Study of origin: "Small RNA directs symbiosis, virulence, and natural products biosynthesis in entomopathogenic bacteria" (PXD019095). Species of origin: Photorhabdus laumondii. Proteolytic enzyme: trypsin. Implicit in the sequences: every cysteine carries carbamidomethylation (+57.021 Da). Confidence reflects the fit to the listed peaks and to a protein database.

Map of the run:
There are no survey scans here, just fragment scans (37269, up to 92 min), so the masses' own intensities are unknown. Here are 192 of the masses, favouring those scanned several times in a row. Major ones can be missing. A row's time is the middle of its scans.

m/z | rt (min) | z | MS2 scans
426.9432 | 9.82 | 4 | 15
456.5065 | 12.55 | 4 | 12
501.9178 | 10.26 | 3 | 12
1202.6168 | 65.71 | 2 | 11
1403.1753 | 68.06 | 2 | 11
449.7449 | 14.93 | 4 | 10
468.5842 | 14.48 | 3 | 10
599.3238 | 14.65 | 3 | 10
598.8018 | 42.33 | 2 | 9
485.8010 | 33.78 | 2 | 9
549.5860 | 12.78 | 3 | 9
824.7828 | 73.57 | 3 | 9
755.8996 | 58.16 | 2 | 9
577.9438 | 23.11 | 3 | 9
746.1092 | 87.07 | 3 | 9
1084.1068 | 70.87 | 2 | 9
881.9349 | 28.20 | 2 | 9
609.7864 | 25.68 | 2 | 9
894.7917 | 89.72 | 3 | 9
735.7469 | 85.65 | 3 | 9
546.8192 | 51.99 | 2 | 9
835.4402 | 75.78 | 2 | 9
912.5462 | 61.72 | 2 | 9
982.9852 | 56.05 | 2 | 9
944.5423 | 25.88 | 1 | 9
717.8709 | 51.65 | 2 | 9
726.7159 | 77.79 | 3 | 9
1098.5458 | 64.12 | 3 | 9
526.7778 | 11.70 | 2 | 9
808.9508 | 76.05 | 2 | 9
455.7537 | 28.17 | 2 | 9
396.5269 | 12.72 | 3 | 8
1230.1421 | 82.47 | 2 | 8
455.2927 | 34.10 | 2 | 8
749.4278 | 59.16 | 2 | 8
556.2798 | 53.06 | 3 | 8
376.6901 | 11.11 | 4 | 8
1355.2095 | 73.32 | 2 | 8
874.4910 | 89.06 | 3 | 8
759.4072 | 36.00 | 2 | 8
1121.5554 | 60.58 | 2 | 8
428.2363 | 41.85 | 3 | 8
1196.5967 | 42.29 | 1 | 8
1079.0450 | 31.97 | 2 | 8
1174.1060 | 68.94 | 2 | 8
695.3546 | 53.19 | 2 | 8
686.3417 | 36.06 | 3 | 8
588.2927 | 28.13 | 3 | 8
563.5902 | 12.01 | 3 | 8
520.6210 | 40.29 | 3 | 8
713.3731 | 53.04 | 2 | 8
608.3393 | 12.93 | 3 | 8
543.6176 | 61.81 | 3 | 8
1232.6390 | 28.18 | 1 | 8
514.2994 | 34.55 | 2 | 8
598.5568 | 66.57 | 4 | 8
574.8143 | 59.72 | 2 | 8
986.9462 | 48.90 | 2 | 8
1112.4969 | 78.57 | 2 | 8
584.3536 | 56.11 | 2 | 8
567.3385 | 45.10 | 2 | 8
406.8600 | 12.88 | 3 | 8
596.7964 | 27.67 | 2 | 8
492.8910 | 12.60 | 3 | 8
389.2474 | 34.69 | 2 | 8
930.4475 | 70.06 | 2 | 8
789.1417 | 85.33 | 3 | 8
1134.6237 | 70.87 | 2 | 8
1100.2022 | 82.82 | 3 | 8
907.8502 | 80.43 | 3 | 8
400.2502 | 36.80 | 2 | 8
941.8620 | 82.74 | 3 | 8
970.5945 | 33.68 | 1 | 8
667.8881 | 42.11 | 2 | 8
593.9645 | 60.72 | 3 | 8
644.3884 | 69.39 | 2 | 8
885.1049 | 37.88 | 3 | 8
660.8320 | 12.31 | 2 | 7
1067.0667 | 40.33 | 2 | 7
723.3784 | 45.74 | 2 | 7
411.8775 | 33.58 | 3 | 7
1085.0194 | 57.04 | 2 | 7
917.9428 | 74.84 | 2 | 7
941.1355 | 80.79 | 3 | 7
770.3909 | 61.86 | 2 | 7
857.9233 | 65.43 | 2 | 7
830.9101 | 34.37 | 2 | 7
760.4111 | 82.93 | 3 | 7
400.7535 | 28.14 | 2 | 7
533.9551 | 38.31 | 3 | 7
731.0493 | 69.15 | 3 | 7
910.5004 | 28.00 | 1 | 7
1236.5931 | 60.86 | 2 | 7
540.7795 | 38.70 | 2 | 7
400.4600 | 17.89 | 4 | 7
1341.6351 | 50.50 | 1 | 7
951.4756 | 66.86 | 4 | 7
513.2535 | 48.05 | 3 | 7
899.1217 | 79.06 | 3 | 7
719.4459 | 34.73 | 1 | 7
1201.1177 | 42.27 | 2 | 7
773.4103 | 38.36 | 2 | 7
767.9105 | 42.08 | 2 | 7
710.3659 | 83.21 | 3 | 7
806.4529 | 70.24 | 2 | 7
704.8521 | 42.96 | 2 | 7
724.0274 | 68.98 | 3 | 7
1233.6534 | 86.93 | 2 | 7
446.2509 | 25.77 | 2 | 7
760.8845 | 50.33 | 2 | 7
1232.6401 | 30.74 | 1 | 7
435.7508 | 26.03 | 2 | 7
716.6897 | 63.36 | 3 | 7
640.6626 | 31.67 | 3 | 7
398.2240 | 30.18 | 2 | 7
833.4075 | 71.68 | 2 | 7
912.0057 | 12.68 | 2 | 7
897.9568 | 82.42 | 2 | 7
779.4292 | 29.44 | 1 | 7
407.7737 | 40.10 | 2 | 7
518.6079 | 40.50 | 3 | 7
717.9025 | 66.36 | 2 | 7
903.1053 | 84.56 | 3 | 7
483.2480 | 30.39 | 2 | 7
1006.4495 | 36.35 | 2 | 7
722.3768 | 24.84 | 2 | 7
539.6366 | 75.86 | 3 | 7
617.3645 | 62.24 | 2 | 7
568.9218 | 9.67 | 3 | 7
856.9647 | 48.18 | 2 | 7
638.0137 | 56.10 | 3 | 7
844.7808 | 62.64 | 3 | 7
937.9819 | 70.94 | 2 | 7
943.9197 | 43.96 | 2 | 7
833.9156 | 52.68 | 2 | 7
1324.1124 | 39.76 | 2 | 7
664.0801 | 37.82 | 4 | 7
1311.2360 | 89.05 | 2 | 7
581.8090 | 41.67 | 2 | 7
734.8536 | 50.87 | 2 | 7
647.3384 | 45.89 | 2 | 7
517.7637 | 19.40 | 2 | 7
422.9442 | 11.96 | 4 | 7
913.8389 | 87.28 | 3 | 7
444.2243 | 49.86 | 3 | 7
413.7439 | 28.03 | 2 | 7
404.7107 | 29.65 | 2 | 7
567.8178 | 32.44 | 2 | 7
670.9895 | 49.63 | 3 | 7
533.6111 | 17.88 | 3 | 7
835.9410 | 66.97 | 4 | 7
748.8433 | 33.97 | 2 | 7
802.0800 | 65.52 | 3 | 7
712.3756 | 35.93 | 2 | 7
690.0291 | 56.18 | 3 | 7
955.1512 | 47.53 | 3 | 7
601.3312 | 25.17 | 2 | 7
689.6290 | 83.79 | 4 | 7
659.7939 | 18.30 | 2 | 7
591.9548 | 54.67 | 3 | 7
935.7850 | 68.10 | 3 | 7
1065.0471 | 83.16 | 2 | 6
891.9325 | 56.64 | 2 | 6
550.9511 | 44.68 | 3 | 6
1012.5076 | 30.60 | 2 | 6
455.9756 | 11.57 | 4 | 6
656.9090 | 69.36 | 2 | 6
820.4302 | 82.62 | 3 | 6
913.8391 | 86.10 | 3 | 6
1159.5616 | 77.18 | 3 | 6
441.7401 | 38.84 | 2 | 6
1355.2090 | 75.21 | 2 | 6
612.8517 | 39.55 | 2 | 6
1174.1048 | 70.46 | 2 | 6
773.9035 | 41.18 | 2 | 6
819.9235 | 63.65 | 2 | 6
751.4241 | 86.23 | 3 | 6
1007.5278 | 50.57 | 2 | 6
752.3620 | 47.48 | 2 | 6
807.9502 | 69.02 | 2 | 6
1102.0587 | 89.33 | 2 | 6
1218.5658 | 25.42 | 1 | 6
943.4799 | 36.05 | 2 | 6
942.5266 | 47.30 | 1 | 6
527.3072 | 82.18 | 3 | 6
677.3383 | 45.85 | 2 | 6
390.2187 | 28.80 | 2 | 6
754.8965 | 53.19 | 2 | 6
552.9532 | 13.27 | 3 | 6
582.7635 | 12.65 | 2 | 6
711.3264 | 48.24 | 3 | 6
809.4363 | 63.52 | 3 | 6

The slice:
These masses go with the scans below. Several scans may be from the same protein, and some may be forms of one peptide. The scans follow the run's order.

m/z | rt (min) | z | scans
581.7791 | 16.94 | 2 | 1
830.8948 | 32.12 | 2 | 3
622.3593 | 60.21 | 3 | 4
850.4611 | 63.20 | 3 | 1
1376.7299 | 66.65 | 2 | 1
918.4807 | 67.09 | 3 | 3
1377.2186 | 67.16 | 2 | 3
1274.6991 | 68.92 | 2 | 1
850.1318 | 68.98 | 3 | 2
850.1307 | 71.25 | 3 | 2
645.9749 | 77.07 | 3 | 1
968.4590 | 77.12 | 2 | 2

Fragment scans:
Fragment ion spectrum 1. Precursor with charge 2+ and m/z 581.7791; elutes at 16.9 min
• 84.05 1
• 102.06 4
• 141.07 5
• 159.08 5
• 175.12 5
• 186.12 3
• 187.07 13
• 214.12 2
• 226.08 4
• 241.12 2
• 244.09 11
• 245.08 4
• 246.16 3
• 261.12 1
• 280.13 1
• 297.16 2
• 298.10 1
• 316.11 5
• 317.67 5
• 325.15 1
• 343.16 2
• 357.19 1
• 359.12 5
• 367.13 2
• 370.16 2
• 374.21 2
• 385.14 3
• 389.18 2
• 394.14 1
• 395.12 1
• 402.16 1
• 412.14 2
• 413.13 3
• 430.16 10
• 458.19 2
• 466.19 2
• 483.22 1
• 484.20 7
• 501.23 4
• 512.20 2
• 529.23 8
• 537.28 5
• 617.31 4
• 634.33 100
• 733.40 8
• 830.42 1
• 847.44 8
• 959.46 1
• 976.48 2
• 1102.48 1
Potential peptides:
1. ADENVPYQAR (0.99)
From: Outer membrane protein assembly factor BamC (bamC, A0A6L9JHH5)
Peak identities: Imm-E-H2O (84.05); Imm-E (102.06); a2 (159.08); y1 (175.12); int. NV-CO (186.12); b2 (187.07); int. NV (214.12); int. EN-H2O (226.08); int. EN (244.09); int. DE (245.08); y2 (246.16); int. PY (261.12); b3-H2O (298.10); b3 (316.11); y5^2 (317.67); int. ENV-H2O (325.15); int. ENV (343.16); y3-NH3 (357.19); int. DEN (359.12); y3 (374.21); int. PYQ (389.18); a4 (402.16); b4-H2O (412.14); b4-NH3 (413.13); b4 (430.16); int. DENV (458.19); a5 (501.23); b5-NH3 (512.20); b5 (529.23); y4 (537.28); y5-NH3 (617.31); y5 (634.33); y6 (733.40); y7-NH3 (830.42); y7 (847.44); y8-NH3 (959.46); y8 (976.48)

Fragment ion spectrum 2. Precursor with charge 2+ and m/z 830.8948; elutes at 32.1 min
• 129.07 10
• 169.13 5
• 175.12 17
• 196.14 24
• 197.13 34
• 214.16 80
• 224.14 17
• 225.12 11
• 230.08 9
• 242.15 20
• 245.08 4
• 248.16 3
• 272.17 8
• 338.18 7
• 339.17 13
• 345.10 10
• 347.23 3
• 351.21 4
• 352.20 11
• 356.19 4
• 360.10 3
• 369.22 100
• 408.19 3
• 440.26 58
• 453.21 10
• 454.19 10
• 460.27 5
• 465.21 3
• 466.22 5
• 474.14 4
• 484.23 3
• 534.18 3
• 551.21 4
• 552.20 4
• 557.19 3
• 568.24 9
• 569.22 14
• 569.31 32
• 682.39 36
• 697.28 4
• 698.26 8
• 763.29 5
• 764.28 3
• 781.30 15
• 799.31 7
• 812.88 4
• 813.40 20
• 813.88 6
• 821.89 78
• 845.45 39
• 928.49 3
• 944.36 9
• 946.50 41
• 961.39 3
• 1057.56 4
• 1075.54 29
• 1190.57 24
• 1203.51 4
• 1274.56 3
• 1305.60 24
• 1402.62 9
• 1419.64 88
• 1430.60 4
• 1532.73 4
Potential peptides:
1. QINDDETYLEAPPR (0.99)
From: Outer membrane protein assembly factor BamC (bamC, A0A6L9JHH5)
Peak identities: y1 (175.12); a2 (214.16); b2-H2O (224.14); b2-NH3 (225.12); int. ND (230.08); b2 (242.15); int. DE (245.08); y2 (272.17); b3-H2O (338.18); b3-NH3 (339.17); int. NDD (345.10); y3-H2O (351.21); y3-NH3 (352.20); b3 (356.19); int. DDE (360.10); y3 (369.22); y4 (440.26); b4-H2O (453.21); b4-NH3 (454.19); int. NDDE (474.14); b5-H2O (568.24); b5-NH3 (569.22); y5 (569.31); y6 (682.39); b6-H2O (697.28); b6-NH3 (698.26); b7-NH3 (799.31); p-H2O^2 (821.89); y7 (845.45); y8-H2O (928.49); y8 (946.50); b8-H2O (961.39); y9 (1075.54); y10 (1190.57); b10-H2O (1203.51); b11-H2O (1274.56); y11 (1305.60); y12-NH3 (1402.62); y12 (1419.64); y13 (1532.73)

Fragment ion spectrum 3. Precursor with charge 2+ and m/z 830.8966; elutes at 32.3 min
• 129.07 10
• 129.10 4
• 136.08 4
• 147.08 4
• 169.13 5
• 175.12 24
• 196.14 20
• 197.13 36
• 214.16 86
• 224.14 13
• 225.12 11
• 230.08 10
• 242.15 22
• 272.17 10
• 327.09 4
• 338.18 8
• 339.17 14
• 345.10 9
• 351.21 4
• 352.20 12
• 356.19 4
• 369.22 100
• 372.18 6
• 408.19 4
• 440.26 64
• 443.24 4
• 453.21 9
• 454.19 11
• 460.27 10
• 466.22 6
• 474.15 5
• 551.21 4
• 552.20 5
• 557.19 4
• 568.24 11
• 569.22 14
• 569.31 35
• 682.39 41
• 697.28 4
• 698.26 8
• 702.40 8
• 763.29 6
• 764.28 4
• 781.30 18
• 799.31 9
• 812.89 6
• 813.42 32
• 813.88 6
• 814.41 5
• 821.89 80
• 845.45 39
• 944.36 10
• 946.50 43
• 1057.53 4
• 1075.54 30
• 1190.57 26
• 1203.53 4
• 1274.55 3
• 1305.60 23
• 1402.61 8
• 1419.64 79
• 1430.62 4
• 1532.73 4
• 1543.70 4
Same precursor as scan 2 and at about the same time. Recurring here: that scan's y6, y7, y8, y9, y10, y11, y12 and y13.
Potential peptides:
1. QINDDETYLEAPPR (0.99)
From: Outer membrane protein assembly factor BamC (bamC, A0A6L9JHH5)
Peak identities: Imm-Y (136.08); y1 (175.12); a2 (214.16); b2-H2O (224.14); b2-NH3 (225.12); int. ND (230.08); b2 (242.15); y2 (272.17); b3-H2O (338.18); b3-NH3 (339.17); int. NDD (345.10); y3-H2O (351.21); y3-NH3 (352.20); b3 (356.19); y3 (369.22); y4 (440.26); b4-H2O (453.21); b4-NH3 (454.19); int. NDDE (474.15); b5-H2O (568.24); b5-NH3 (569.22); y5 (569.31); y6 (682.39); b6-H2O (697.28); b6-NH3 (698.26); b7-NH3 (799.31); p-H2O^2 (821.89); y7 (845.45); y8 (946.50); y9-H2O (1057.53); y9 (1075.54); y10 (1190.57); b10-H2O (1203.53); b11-H2O (1274.55); y11 (1305.60); y12-NH3 (1402.61); y12 (1419.64); y13 (1532.73)

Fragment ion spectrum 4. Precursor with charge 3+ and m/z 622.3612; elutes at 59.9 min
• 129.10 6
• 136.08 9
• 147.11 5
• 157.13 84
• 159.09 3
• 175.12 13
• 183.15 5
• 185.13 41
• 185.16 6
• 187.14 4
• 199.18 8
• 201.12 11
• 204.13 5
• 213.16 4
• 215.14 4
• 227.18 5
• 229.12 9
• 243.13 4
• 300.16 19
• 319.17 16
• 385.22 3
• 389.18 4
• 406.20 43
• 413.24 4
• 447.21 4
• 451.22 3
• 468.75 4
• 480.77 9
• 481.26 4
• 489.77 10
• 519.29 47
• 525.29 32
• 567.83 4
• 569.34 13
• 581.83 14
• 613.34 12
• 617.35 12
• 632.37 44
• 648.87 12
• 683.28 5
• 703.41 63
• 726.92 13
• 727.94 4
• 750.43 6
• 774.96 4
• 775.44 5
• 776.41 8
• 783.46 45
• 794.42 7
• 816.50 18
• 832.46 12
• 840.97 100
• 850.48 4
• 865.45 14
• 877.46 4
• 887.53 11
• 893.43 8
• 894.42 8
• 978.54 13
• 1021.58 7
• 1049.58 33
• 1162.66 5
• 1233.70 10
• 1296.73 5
Potential peptides:
1. ALDIRPPSQALALLSGSR (0.99)
From: Outer membrane protein assembly factor BamC (bamC, A0A6L9JHH5)
Peak identities: a2 (157.13); y1 (175.12); b2 (185.13); int. LL-CO (199.18); int. LS (201.12); int. LL (227.18); int. LD (229.12); b3 (300.16); y3 (319.17); int. DIR (385.22); y4-NH3 (389.18); y4 (406.20); b4 (413.24); b9-H2O^2 (480.77); b9-NH3^2 (481.26); b9^2 (489.77); y5 (519.29); b10^2 (525.29); b5 (569.34); b11^2 (581.83); b12^2 (617.35); y6 (632.37); y13^2 (648.87); y7 (703.41); y14^2 (726.92); y15-NH3^2 (774.96); y15^2 (783.46); y8 (816.50); b8-H2O (832.46); y16^2 (840.97); b8 (850.48); y9 (887.53); b9 (978.54); a10 (1021.58); b10 (1049.58); b11 (1162.66); b12 (1233.70); y13 (1296.73)

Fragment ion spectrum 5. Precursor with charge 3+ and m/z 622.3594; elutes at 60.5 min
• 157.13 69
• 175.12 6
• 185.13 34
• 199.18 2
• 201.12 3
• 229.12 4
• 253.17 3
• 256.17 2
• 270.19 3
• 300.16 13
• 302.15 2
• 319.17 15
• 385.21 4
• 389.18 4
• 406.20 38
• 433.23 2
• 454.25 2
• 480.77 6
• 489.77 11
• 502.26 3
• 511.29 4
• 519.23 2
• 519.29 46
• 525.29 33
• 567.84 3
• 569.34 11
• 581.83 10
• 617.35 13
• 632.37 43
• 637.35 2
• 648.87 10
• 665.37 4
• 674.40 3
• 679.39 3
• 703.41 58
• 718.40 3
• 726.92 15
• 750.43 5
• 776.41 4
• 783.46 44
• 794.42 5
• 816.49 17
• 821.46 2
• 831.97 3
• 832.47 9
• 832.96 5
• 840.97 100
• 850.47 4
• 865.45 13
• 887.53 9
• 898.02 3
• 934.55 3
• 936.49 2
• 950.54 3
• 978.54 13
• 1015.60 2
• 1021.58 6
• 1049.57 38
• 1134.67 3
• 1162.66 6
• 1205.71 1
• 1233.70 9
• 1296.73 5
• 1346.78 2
The same precursor as scan 4. Recurring here: that scan's y7, y8, y9, y13, y13^2, y14^2, y15^2 and y16^2.
Potential peptides:
1. ALDIRPPSQALALLSGSR (0.99)
From: Outer membrane protein assembly factor BamC (bamC, A0A6L9JHH5)
Peak identities: a2 (157.13); y1 (175.12); b2 (185.13); int. LS (201.12); int. LD (229.12); int. ALA (256.17); int. IR (270.19); b3 (300.16); y3-NH3 (302.15); y3 (319.17); int. DIR (385.21); y4-NH3 (389.18); y4 (406.20); b9-H2O^2 (480.77); b9^2 (489.77); y5-NH3 (502.26); y5 (519.29); b10^2 (525.29); b5 (569.34); b11^2 (581.83); b12^2 (617.35); y6 (632.37); y13^2 (648.87); y7 (703.41); y14-NH3^2 (718.40); y14^2 (726.92); y15^2 (783.46); y8 (816.49); y16-H2O^2 (831.97); b8-H2O (832.47); y16^2 (840.97); b8 (850.47); y9 (887.53); a9 (950.54); b9 (978.54); a10 (1021.58); b10 (1049.57); a11 (1134.67); b11 (1162.66); a12 (1205.71); b12 (1233.70); y13 (1296.73); b13 (1346.78)

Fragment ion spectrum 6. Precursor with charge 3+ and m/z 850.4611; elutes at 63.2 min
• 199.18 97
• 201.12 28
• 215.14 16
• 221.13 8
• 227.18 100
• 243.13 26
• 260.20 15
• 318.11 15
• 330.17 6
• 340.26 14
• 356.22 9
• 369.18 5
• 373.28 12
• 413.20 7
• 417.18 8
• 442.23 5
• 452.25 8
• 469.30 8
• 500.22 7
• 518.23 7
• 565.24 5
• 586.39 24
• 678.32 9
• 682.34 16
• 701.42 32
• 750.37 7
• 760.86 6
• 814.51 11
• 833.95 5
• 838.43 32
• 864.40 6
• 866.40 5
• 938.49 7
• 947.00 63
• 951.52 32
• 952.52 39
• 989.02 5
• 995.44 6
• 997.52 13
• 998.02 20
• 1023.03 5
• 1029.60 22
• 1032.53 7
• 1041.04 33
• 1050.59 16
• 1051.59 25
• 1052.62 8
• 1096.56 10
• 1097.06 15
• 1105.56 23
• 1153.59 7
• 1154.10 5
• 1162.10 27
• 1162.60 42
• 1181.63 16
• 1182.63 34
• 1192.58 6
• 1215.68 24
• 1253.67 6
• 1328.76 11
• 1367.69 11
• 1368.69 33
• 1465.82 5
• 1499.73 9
Potential peptides:
1. LLLESTPENSHLWSQIN[+0.9840]NVLLK (0.95)
From: Outer membrane protein assembly factor BamC (bamC, A0A6L9JHH5)
Peak identities: a2 (199.18); int. LE-CO (215.14); b2 (227.18); int. LE (243.13); y2 (260.20); int. LES (330.17); b3 (340.26); int. LLE (356.22); y3 (373.28); int. IN[+0.9840]NV (442.23); b4 (469.30); int. PENSH (565.24); y5 (586.39); int. PENSHL (678.32); y6 (701.42); y7 (814.51); y14^2 (833.95); y16-NH3^2 (938.49); y16^2 (947.00); y17-NH3^2 (989.02); b9 (997.52); y9 (1029.60); y18-NH3^2 (1032.53); y18^2 (1041.04); y19-H2O^2 (1096.56); y19-NH3^2 (1097.06); y19^2 (1105.56); y20-NH3^2 (1153.59); y20-NH3^2 13C (1154.10); y20^2 (1162.10); y20^2 13C (1162.60); y10 (1215.68); y11 (1328.76); y12 (1465.82)

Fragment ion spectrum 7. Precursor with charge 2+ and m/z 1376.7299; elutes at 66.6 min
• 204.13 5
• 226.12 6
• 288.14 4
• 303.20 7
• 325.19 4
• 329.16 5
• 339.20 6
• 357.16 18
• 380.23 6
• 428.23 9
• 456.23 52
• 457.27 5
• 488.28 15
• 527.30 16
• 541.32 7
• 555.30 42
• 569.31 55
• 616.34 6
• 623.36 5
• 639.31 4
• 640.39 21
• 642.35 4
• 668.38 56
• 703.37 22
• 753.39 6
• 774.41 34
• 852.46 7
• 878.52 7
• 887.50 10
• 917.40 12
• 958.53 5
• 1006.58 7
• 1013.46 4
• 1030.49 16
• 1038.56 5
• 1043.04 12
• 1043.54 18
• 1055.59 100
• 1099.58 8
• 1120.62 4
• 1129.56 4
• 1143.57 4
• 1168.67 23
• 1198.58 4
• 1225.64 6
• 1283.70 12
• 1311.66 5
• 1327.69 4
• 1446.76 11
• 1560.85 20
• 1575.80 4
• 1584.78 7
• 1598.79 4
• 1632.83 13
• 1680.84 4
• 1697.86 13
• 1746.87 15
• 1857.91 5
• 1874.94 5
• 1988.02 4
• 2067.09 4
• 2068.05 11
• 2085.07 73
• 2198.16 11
Potential peptides:
1. VPAGMVLPLQNGEYDIPAIASQGQVGK (0.90)
From: Outer membrane protein assembly factor BamC (bamC, A0A6L9JHH5)
Peak identities: y2 (204.13); int. PAG (226.12); int. GMV (288.14); y3 (303.20); b4 (325.19); int. PLQ (339.20); int. PAGM (357.16); a5 (428.23); b5 (456.23); y5 (488.28); a6 (527.30); b6 (555.30); int. PAGMVL (569.31); y6 (616.34); int. PLQNGE (639.31); a7 (640.39); y13^2 (642.35); b7 (668.38); y7 (703.37); y8 (774.41); b9 (878.52); y9 (887.50); y10 (958.53); b10 (1006.58); y11-NH3 (1038.56); y20^2 (1043.04); y20^2 13C (1043.54); y11 (1055.59); y21^2 (1099.58); b11 (1120.62); y12 (1168.67); y13 (1283.70); y14 (1446.76); y15 (1575.80); b15 (1584.78); y16 (1632.83); b16-NH3 (1680.84); b16 (1697.86); y17 (1746.87); y18-NH3 (1857.91); y18 (1874.94); y19 (1988.02); y20-NH3 (2068.05); y20 (2085.07); y21 (2198.16)

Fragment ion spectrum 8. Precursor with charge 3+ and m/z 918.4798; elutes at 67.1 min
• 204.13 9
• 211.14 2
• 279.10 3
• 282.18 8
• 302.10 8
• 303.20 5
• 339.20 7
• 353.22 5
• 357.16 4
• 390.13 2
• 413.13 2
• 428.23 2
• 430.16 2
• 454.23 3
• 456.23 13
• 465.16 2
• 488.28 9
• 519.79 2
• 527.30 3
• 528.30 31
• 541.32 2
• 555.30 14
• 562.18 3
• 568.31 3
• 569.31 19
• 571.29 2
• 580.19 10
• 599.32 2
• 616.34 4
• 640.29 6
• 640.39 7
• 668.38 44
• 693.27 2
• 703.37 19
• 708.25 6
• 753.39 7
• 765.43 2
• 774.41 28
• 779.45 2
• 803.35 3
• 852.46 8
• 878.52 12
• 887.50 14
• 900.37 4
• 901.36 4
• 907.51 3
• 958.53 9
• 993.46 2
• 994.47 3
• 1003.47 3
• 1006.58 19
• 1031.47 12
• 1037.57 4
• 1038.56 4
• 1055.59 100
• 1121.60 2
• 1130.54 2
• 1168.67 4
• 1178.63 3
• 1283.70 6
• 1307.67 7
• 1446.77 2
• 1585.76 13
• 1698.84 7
Compared with scan 7, the neutral mass is about 0.97 Da heavier. Shared peaks include that scan's y7, y8, y9, y10, y11, y12, y13 and y14. Moved by the same mass: scan 7's b11 to 1121.60, b15 to 1585.76, b16 to 1698.84.
Potential peptides:
1. VPAGMVLPLQN[+0.9840]GEYDIPAIASQGQVGK (0.98)
From: Outer membrane protein assembly factor BamC (bamC, A0A6L9JHH5)
Peak identities: y2 (204.13); int. LP (211.14); int. YD (279.10); int. IPA (282.18); int. N[+0.9840]GE (302.10); y3 (303.20); int. PLQ (339.20); int. PAIA (353.22); int. PAGM (357.16); a5 (428.23); int. QN[+0.9840]GE (430.16); int. PLQN[+0.9840] (454.23); b5 (456.23); int. N[+0.9840]GEY (465.16); y5 (488.28); y11-NH3^2 (519.79); a6 (527.30); y11^2 (528.30); b6 (555.30); int. PAIASQ (568.31); int. PAGMVL (569.31); y6-NH3 (599.32); y6 (616.34); int. PLQN[+0.9840]GE (640.29); a7 (640.39); b7 (668.38); y7 (703.37); b8 (765.43); y8 (774.41); b9 (878.52); y9 (887.50); y10 (958.53); b10 (1006.58); y11-H2O (1037.57); y11-NH3 (1038.56); y11 (1055.59); b11 (1121.60); y12 (1168.67); b12 (1178.63); y13 (1283.70); b13 (1307.67); y14 (1446.77); b15 (1585.76); b16 (1698.84)

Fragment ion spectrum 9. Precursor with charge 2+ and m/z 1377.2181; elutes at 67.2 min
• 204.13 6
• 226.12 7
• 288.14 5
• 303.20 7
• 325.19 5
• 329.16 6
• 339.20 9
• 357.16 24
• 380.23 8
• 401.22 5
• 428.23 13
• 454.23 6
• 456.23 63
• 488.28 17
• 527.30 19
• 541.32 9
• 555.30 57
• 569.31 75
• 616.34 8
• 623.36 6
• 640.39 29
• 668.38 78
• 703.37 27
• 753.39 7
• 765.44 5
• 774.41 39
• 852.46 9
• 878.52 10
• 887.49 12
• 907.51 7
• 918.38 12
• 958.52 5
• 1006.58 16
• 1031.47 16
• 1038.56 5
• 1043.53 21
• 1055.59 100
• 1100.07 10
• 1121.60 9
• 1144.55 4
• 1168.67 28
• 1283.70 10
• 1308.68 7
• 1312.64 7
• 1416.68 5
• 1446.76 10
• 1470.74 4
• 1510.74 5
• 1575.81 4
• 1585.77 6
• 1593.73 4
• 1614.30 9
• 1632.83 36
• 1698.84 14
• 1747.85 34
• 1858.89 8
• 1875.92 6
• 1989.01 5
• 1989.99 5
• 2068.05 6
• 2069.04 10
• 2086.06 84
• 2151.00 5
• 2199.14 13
The same neutral mass as scan 8, in a different charge state and at about the same time. Shared peaks include scan 8's y7, y8, y9, y10, y11, y12, y13 and y14.
Potential peptides:
1. VPAGMVLPLQN[+0.9840]GEYDIPAIASQGQVGK (0.99)
From: Outer membrane protein assembly factor BamC (bamC, A0A6L9JHH5)
Peak identities: y2 (204.13); int. PAG (226.12); int. GMV (288.14); y3 (303.20); b4 (325.19); int. PLQ (339.20); int. PAGM (357.16); int. GMVL (401.22); a5 (428.23); int. PLQN[+0.9840] (454.23); b5 (456.23); y5 (488.28); a6 (527.30); b6 (555.30); int. PAGMVL (569.31); y6 (616.34); a7 (640.39); b7 (668.38); y7 (703.37); b8 (765.44); y8 (774.41); b9 (878.52); y9 (887.49); y10 (958.52); b10 (1006.58); y11-NH3 (1038.56); y20^2 (1043.53); y11 (1055.59); y21^2 (1100.07); b11 (1121.60); y12 (1168.67); y13 (1283.70); y14 (1446.76); b14 (1470.74); y15 (1575.81); b15 (1585.77); y16 (1632.83); b16 (1698.84); y17 (1747.85); y18-NH3 (1858.89); y18 (1875.92); y19 (1989.01); y19 13C (1989.99); y20-H2O (2068.05); y20-NH3 (2069.04); y20 (2086.06); y21 (2199.14)

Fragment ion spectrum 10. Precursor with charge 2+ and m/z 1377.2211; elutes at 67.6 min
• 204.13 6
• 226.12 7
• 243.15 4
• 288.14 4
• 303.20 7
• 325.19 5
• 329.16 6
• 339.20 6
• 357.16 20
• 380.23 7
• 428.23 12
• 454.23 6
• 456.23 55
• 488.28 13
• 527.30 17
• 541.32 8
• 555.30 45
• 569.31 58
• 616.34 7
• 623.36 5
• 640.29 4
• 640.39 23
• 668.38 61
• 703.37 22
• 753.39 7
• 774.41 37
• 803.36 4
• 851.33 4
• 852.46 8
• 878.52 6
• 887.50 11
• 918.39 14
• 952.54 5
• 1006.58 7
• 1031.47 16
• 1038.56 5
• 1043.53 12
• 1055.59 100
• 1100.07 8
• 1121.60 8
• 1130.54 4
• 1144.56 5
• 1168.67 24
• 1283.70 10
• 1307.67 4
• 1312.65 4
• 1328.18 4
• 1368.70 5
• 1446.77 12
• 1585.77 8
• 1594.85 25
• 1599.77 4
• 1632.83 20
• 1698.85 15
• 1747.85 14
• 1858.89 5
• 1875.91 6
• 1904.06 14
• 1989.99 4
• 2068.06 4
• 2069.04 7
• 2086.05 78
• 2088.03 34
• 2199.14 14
Same precursor as scan 9 and at about the same time. The peaks in common include that scan's y14, y16, y17, y18, y20, y20^2, y21 and y21^2.
Potential peptides:
1. VPAGMVLPLQN[+0.9840]GEYDIPAIASQGQVGK (0.99)
From: Outer membrane protein assembly factor BamC (bamC, A0A6L9JHH5)
Peak identities: y2 (204.13); int. PAG (226.12); int. GMV (288.14); y3 (303.20); b4 (325.19); int. PLQ (339.20); int. PAGM (357.16); a5 (428.23); int. PLQN[+0.9840] (454.23); b5 (456.23); y5 (488.28); a6 (527.30); b6 (555.30); int. PAGMVL (569.31); y6 (616.34); int. PLQN[+0.9840]GE (640.29); a7 (640.39); b7 (668.38); y7 (703.37); y8 (774.41); b9 (878.52); y9 (887.50); b10 (1006.58); y11-NH3 (1038.56); y20^2 (1043.53); y11 (1055.59); y21^2 (1100.07); b11 (1121.60); y12 (1168.67); y13 (1283.70); b13 (1307.67); p-NH3^2 (1368.70); y14 (1446.77); b15 (1585.77); y16 (1632.83); b16 (1698.85); y17 (1747.85); y18-NH3 (1858.89); y18 (1875.91); y20-NH3 (2069.04); y20 (2086.05); y21 (2199.14)

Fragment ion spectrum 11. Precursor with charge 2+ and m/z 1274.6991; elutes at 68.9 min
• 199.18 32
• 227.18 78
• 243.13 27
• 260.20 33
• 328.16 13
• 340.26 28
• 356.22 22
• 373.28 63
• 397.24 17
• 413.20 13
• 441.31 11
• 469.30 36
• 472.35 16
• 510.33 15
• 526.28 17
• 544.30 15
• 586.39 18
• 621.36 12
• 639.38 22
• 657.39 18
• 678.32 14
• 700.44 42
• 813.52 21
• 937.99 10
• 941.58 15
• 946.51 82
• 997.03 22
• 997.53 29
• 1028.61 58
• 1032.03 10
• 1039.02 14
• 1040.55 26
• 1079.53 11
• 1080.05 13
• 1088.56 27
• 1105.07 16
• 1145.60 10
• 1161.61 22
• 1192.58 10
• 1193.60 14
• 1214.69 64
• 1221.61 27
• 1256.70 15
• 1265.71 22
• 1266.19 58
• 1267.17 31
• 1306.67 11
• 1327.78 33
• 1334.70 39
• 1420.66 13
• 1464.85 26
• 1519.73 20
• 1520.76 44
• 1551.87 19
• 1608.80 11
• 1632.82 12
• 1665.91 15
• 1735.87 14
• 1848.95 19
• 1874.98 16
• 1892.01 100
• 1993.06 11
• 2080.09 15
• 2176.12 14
Against scan 6, this peptide measures about 0.98 Da lighter. Shared peaks include scan 6's b2, b3, b4, b9, y2, y3 and y5. Shifted by that mass: that scan's y6 to 700.44, y7 to 813.52, y9 to 1028.61, y10 to 1214.69, y11 to 1327.78.
Potential peptides:
1. LLLESTPENSHLWSQINNVLLK (0.99)
From: Outer membrane protein assembly factor BamC (bamC, A0A6L9JHH5)
Peak identities: a2 (199.18); b2 (227.18); int. LE (243.13); y2 (260.20); int. NNV (328.16); b3 (340.26); int. LLE (356.22); y3 (373.28); a4 (441.31); b4 (469.30); y4 (472.35); y5 (586.39); b6-H2O (639.38); b6 (657.39); int. PENSHL (678.32); y6 (700.44); y7 (813.52); y16-NH3^2 (937.99); y8 (941.58); y16^2 (946.51); y17^2 (997.03); b9 (997.53); y9 (1028.61); y18-NH3^2 (1032.03); b18^2 (1039.02); y18^2 (1040.55); b19-NH3^2 (1080.05); b19^2 (1088.56); y19^2 (1105.07); y20^2 (1161.61); a11 (1193.60); y10 (1214.69); b11 (1221.61); p-NH3^2 (1266.19); y11 (1327.78); b12 (1334.70); y12 (1464.85); b13 (1520.76); y13 (1551.87); y14 (1665.91); b15 (1735.87); b16 (1848.95); y16-NH3 (1874.98); y16 (1892.01); y17 (1993.06); y18 (2080.09); b19 (2176.12)

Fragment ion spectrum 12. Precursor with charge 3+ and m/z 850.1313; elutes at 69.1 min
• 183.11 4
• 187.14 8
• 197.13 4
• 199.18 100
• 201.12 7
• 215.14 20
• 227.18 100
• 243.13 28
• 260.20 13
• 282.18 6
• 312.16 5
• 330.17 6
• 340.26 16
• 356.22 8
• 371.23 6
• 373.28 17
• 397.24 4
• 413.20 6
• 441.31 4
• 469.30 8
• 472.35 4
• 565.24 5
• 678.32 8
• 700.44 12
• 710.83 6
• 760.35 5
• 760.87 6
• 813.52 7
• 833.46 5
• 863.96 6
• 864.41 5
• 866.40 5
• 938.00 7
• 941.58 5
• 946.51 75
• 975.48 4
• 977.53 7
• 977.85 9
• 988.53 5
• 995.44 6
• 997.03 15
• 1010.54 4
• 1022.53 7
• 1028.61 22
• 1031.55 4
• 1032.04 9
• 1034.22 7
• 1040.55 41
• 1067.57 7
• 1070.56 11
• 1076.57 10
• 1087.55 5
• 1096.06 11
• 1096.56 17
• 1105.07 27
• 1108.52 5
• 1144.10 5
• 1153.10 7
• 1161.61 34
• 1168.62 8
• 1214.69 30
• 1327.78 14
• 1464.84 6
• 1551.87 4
The same neutral mass as scan 11, at another charge and at about the same time. Recurring here: that scan's y11, y12, y13, y16^2, y17^2, y18^2, y19^2 and y20^2.
Potential peptides:
1. LLLESTPENSHLWSQINNVLLK (0.99)
From: Outer membrane protein assembly factor BamC (bamC, A0A6L9JHH5)
Peak identities: y3^2 (187.14); a2 (199.18); int. LE-CO (215.14); b2 (227.18); int. LE (243.13); y2 (260.20); int. LES-H2O (312.16); int. LES (330.17); b3 (340.26); int. LLE (356.22); y3 (373.28); a4 (441.31); b4 (469.30); y4 (472.35); int. PENSH (565.24); int. PENSHL (678.32); y6 (700.44); y7 (813.52); y14^2 (833.46); y16-NH3^2 (938.00); y8 (941.58); y16^2 (946.51); y17-NH3^2 (988.53); y17^2 (997.03); y9 (1028.61); y18-H2O^2 (1031.55); y18-NH3^2 (1032.04); y18^2 (1040.55); y19-H2O^2 (1096.06); y19-NH3^2 (1096.56); y19^2 (1105.07); y20-NH3^2 (1153.10); y20^2 (1161.61); y10 (1214.69); y11 (1327.78); y12 (1464.84); y13 (1551.87)

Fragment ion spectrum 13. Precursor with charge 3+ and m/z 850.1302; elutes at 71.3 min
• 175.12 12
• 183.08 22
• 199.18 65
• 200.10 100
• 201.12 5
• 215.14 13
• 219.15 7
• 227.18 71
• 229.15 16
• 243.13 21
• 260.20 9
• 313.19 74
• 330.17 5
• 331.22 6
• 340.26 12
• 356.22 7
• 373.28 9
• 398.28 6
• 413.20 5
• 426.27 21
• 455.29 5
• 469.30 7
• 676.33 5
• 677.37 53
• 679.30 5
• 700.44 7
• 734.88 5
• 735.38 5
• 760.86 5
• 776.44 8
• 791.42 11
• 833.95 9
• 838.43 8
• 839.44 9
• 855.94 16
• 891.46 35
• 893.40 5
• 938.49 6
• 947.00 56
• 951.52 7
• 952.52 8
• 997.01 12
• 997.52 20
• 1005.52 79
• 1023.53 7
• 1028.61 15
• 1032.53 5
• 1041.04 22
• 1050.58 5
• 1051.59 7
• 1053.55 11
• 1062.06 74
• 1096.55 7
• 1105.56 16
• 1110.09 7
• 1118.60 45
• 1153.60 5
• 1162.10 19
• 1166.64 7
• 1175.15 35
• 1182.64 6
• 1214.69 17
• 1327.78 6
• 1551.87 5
Same precursor as scan 12, but 2 min later. Recurring here: scan 12's b4, y2, y3, y6, y9, y10, y11 and y13.
Potential peptides:
1. LLLESTPENSHLWSQINNVLLK (0.98)
From: Outer membrane protein assembly factor BamC (bamC, A0A6L9JHH5)
Peak identities: a2 (199.18); b2 (227.18); y2 (260.20); int. LES (330.17); b3 (340.26); int. LLE (356.22); y3 (373.28); b4 (469.30); y6 (700.44); y13^2 (776.44); b9 (997.52); y9 (1028.61); y19-NH3^2 (1096.55); y10 (1214.69); y11 (1327.78); y13 (1551.87)

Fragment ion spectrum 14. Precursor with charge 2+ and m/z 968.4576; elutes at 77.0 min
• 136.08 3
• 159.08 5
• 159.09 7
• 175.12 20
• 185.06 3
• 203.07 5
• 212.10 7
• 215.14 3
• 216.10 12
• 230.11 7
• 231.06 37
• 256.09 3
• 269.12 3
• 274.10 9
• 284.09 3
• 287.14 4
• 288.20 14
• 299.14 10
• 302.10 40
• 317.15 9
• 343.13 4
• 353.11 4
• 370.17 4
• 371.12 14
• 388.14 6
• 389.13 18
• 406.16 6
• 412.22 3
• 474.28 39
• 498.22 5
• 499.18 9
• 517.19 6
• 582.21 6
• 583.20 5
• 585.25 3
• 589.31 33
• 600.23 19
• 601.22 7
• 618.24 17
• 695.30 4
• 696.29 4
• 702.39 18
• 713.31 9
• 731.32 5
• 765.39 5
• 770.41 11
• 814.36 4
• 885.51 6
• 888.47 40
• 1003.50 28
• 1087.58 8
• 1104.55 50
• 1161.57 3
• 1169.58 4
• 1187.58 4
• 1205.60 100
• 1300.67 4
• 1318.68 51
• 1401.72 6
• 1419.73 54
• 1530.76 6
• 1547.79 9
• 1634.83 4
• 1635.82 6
Potential peptides:
1. DDASQTLTTDWIDWLR (0.99)
From: Outer membrane protein assembly factor BamC (bamC, A0A6L9JHH5)
Peak identities: int. AS (159.08); Imm-W (159.09); y1 (175.12); a2 (203.07); int. QT-H2O (212.10); int. TL (215.14); int. SQ (216.10); int. QT (230.11); b2 (231.06); int. ASQ-H2O (269.12); a3 (274.10); b3-H2O (284.09); int. ASQ (287.14); y2 (288.20); int. SQT-H2O (299.14); b3 (302.10); int. SQT (317.15); b4-H2O (371.12); b4 (389.13); y3 (474.28); b5-H2O (499.18); b5 (517.19); y4 (589.31); b6-H2O (600.23); b6-H2O 13C (601.22); b6 (618.24); y5 (702.39); b7-H2O (713.31); b7 (731.32); y12-H2O^2 (765.39); b8-H2O (814.36); y6 (888.47); y7 (1003.50); y8 (1104.55); y9-H2O (1187.58); y9 (1205.60); y10-H2O (1300.67); y10 (1318.68); y11-H2O (1401.72); y11 (1419.73); y12-NH3 (1530.76); y12 (1547.79); y13 (1634.83); y13 13C (1635.82)

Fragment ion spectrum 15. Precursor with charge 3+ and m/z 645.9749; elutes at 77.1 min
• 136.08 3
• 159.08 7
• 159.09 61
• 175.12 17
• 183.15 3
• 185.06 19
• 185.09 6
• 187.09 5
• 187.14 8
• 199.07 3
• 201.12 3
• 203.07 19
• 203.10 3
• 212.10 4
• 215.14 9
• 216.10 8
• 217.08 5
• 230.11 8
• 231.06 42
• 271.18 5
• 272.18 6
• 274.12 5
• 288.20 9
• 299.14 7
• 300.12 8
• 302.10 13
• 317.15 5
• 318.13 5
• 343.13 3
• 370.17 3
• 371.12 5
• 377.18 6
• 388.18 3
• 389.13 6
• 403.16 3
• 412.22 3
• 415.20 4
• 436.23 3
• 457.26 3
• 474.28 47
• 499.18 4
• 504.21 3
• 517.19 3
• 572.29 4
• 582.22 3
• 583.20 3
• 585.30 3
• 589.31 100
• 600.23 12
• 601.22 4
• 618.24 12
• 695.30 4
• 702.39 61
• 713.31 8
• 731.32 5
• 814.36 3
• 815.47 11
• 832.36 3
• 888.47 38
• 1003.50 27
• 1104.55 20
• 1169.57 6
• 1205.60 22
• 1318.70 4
The same neutral mass as scan 14, at another charge and at about the same time. Shared peaks include scan 14's y2, y3, y4, y5, y6, y7, y8 and y9.
Potential peptides:
1. DDASQTLTTDWIDWLR (0.99)
From: Outer membrane protein assembly factor BamC (bamC, A0A6L9JHH5)
Peak identities: int. AS (159.08); Imm-W (159.09); y1 (175.12); int. TT-H2O (185.09); int. TL-CO (187.14); int. TD-H2O (199.07); a2 (203.07); int. TT (203.10); int. QT-H2O (212.10); int. TL (215.14); int. SQ (216.10); int. TD (217.08); int. QT (230.11); b2 (231.06); y2-NH3 (271.18); y2 (288.20); int. SQT-H2O (299.14); int. TTD-H2O (300.12); b3 (302.10); int. SQT (317.15); int. TTD (318.13); b4-H2O (371.12); int. ASQT (388.18); b4 (389.13); int. TDW (403.16); int. DWI (415.20); y6-NH3^2 (436.23); y3-NH3 (457.26); y3 (474.28); b5-H2O (499.18); int. TTDW (504.21); b5 (517.19); y4-NH3 (572.29); y4 (589.31); b6-H2O (600.23); b6-H2O 13C (601.22); b6 (618.24); y5 (702.39); b7-H2O (713.31); b7 (731.32); b8-H2O (814.36); b8 (832.36); y6 (888.47); y7 (1003.50); y8 (1104.55); y9 (1205.60)

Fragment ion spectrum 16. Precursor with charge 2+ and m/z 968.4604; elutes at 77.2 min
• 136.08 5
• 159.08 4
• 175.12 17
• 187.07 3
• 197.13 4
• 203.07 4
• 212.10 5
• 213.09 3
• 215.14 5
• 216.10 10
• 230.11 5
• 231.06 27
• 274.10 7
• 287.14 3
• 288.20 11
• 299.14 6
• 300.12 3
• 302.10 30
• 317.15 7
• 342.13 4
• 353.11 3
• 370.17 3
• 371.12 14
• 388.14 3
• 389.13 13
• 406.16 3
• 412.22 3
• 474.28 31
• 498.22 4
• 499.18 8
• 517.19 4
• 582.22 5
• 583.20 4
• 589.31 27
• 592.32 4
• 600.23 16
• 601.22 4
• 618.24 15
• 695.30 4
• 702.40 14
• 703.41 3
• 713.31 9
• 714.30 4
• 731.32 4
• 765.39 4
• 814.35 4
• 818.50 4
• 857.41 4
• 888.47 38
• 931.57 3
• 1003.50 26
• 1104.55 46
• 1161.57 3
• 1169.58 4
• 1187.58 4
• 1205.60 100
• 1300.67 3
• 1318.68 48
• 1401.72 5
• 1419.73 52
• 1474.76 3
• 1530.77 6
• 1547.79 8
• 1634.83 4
The same neutral mass as scan 15, in a different charge state and at about the same time. Recurring here: that scan's y2, y3, y4, y5, y6, y7, y8 and y9.
Potential peptides:
1. DDASQTLTTDWIDWLR (0.99)
From: Outer membrane protein assembly factor BamC (bamC, A0A6L9JHH5)
Peak identities: int. AS (159.08); y1 (175.12); int. DA (187.07); int. TL-H2O (197.13); a2 (203.07); int. QT-H2O (212.10); int. TL (215.14); int. SQ (216.10); int. QT (230.11); b2 (231.06); a3 (274.10); int. ASQ (287.14); y2 (288.20); int. SQT-H2O (299.14); b3 (302.10); int. SQT (317.15); b4-H2O (371.12); b4 (389.13); y3 (474.28); b5-H2O (499.18); b5 (517.19); y4 (589.31); b6-H2O (600.23); b6-NH3 (601.22); b6 (618.24); y5 (702.40); y5 13C (703.41); b7-H2O (713.31); b7-NH3 (714.30); b7 (731.32); y12-H2O^2 (765.39); b8-H2O (814.35); y6 (888.47); y7 (1003.50); y8 (1104.55); y9-H2O (1187.58); y9 (1205.60); y10-H2O (1300.67); y10 (1318.68); y11-H2O (1401.72); y11 (1419.73); y12-NH3 (1530.77); y12 (1547.79); y13 (1634.83)

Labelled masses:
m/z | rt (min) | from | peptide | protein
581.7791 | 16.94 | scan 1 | ADENVPYQAR | bamC
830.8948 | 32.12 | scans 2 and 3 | QINDDETYLEAPPR | bamC
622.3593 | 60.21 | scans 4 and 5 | ALDIRPPSQALALLSGSR | bamC
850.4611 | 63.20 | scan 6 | LLLESTPENSHLWSQIN[+0.9840]NVLLK | bamC
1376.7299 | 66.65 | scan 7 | VPAGMVLPLQNGEYDIPAIASQGQVGK | bamC
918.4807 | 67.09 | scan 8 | VPAGMVLPLQN[+0.9840]GEYDIPAIASQGQVGK | bamC
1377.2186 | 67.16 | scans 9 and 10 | VPAGMVLPLQN[+0.9840]GEYDIPAIASQGQVGK | bamC
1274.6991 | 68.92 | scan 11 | LLLESTPENSHLWSQINNVLLK | bamC
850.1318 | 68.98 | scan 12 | LLLESTPENSHLWSQINNVLLK | bamC
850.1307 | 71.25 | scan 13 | LLLESTPENSHLWSQINNVLLK | bamC
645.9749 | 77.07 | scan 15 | DDASQTLTTDWIDWLR | bamC
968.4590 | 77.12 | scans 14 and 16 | DDASQTLTTDWIDWLR | bamC

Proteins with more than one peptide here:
- Scans 1, 2, 3, 4, 5, 6, 7, 8, 9, 10, 11, 12, 13, 14, 15 and 16: 6 peptides of Outer membrane protein assembly factor BamC (bamC, A0A6L9JHH5). These scans cover residues 34-47, 52-96, 106-127 and 136-161 of its 349 residues.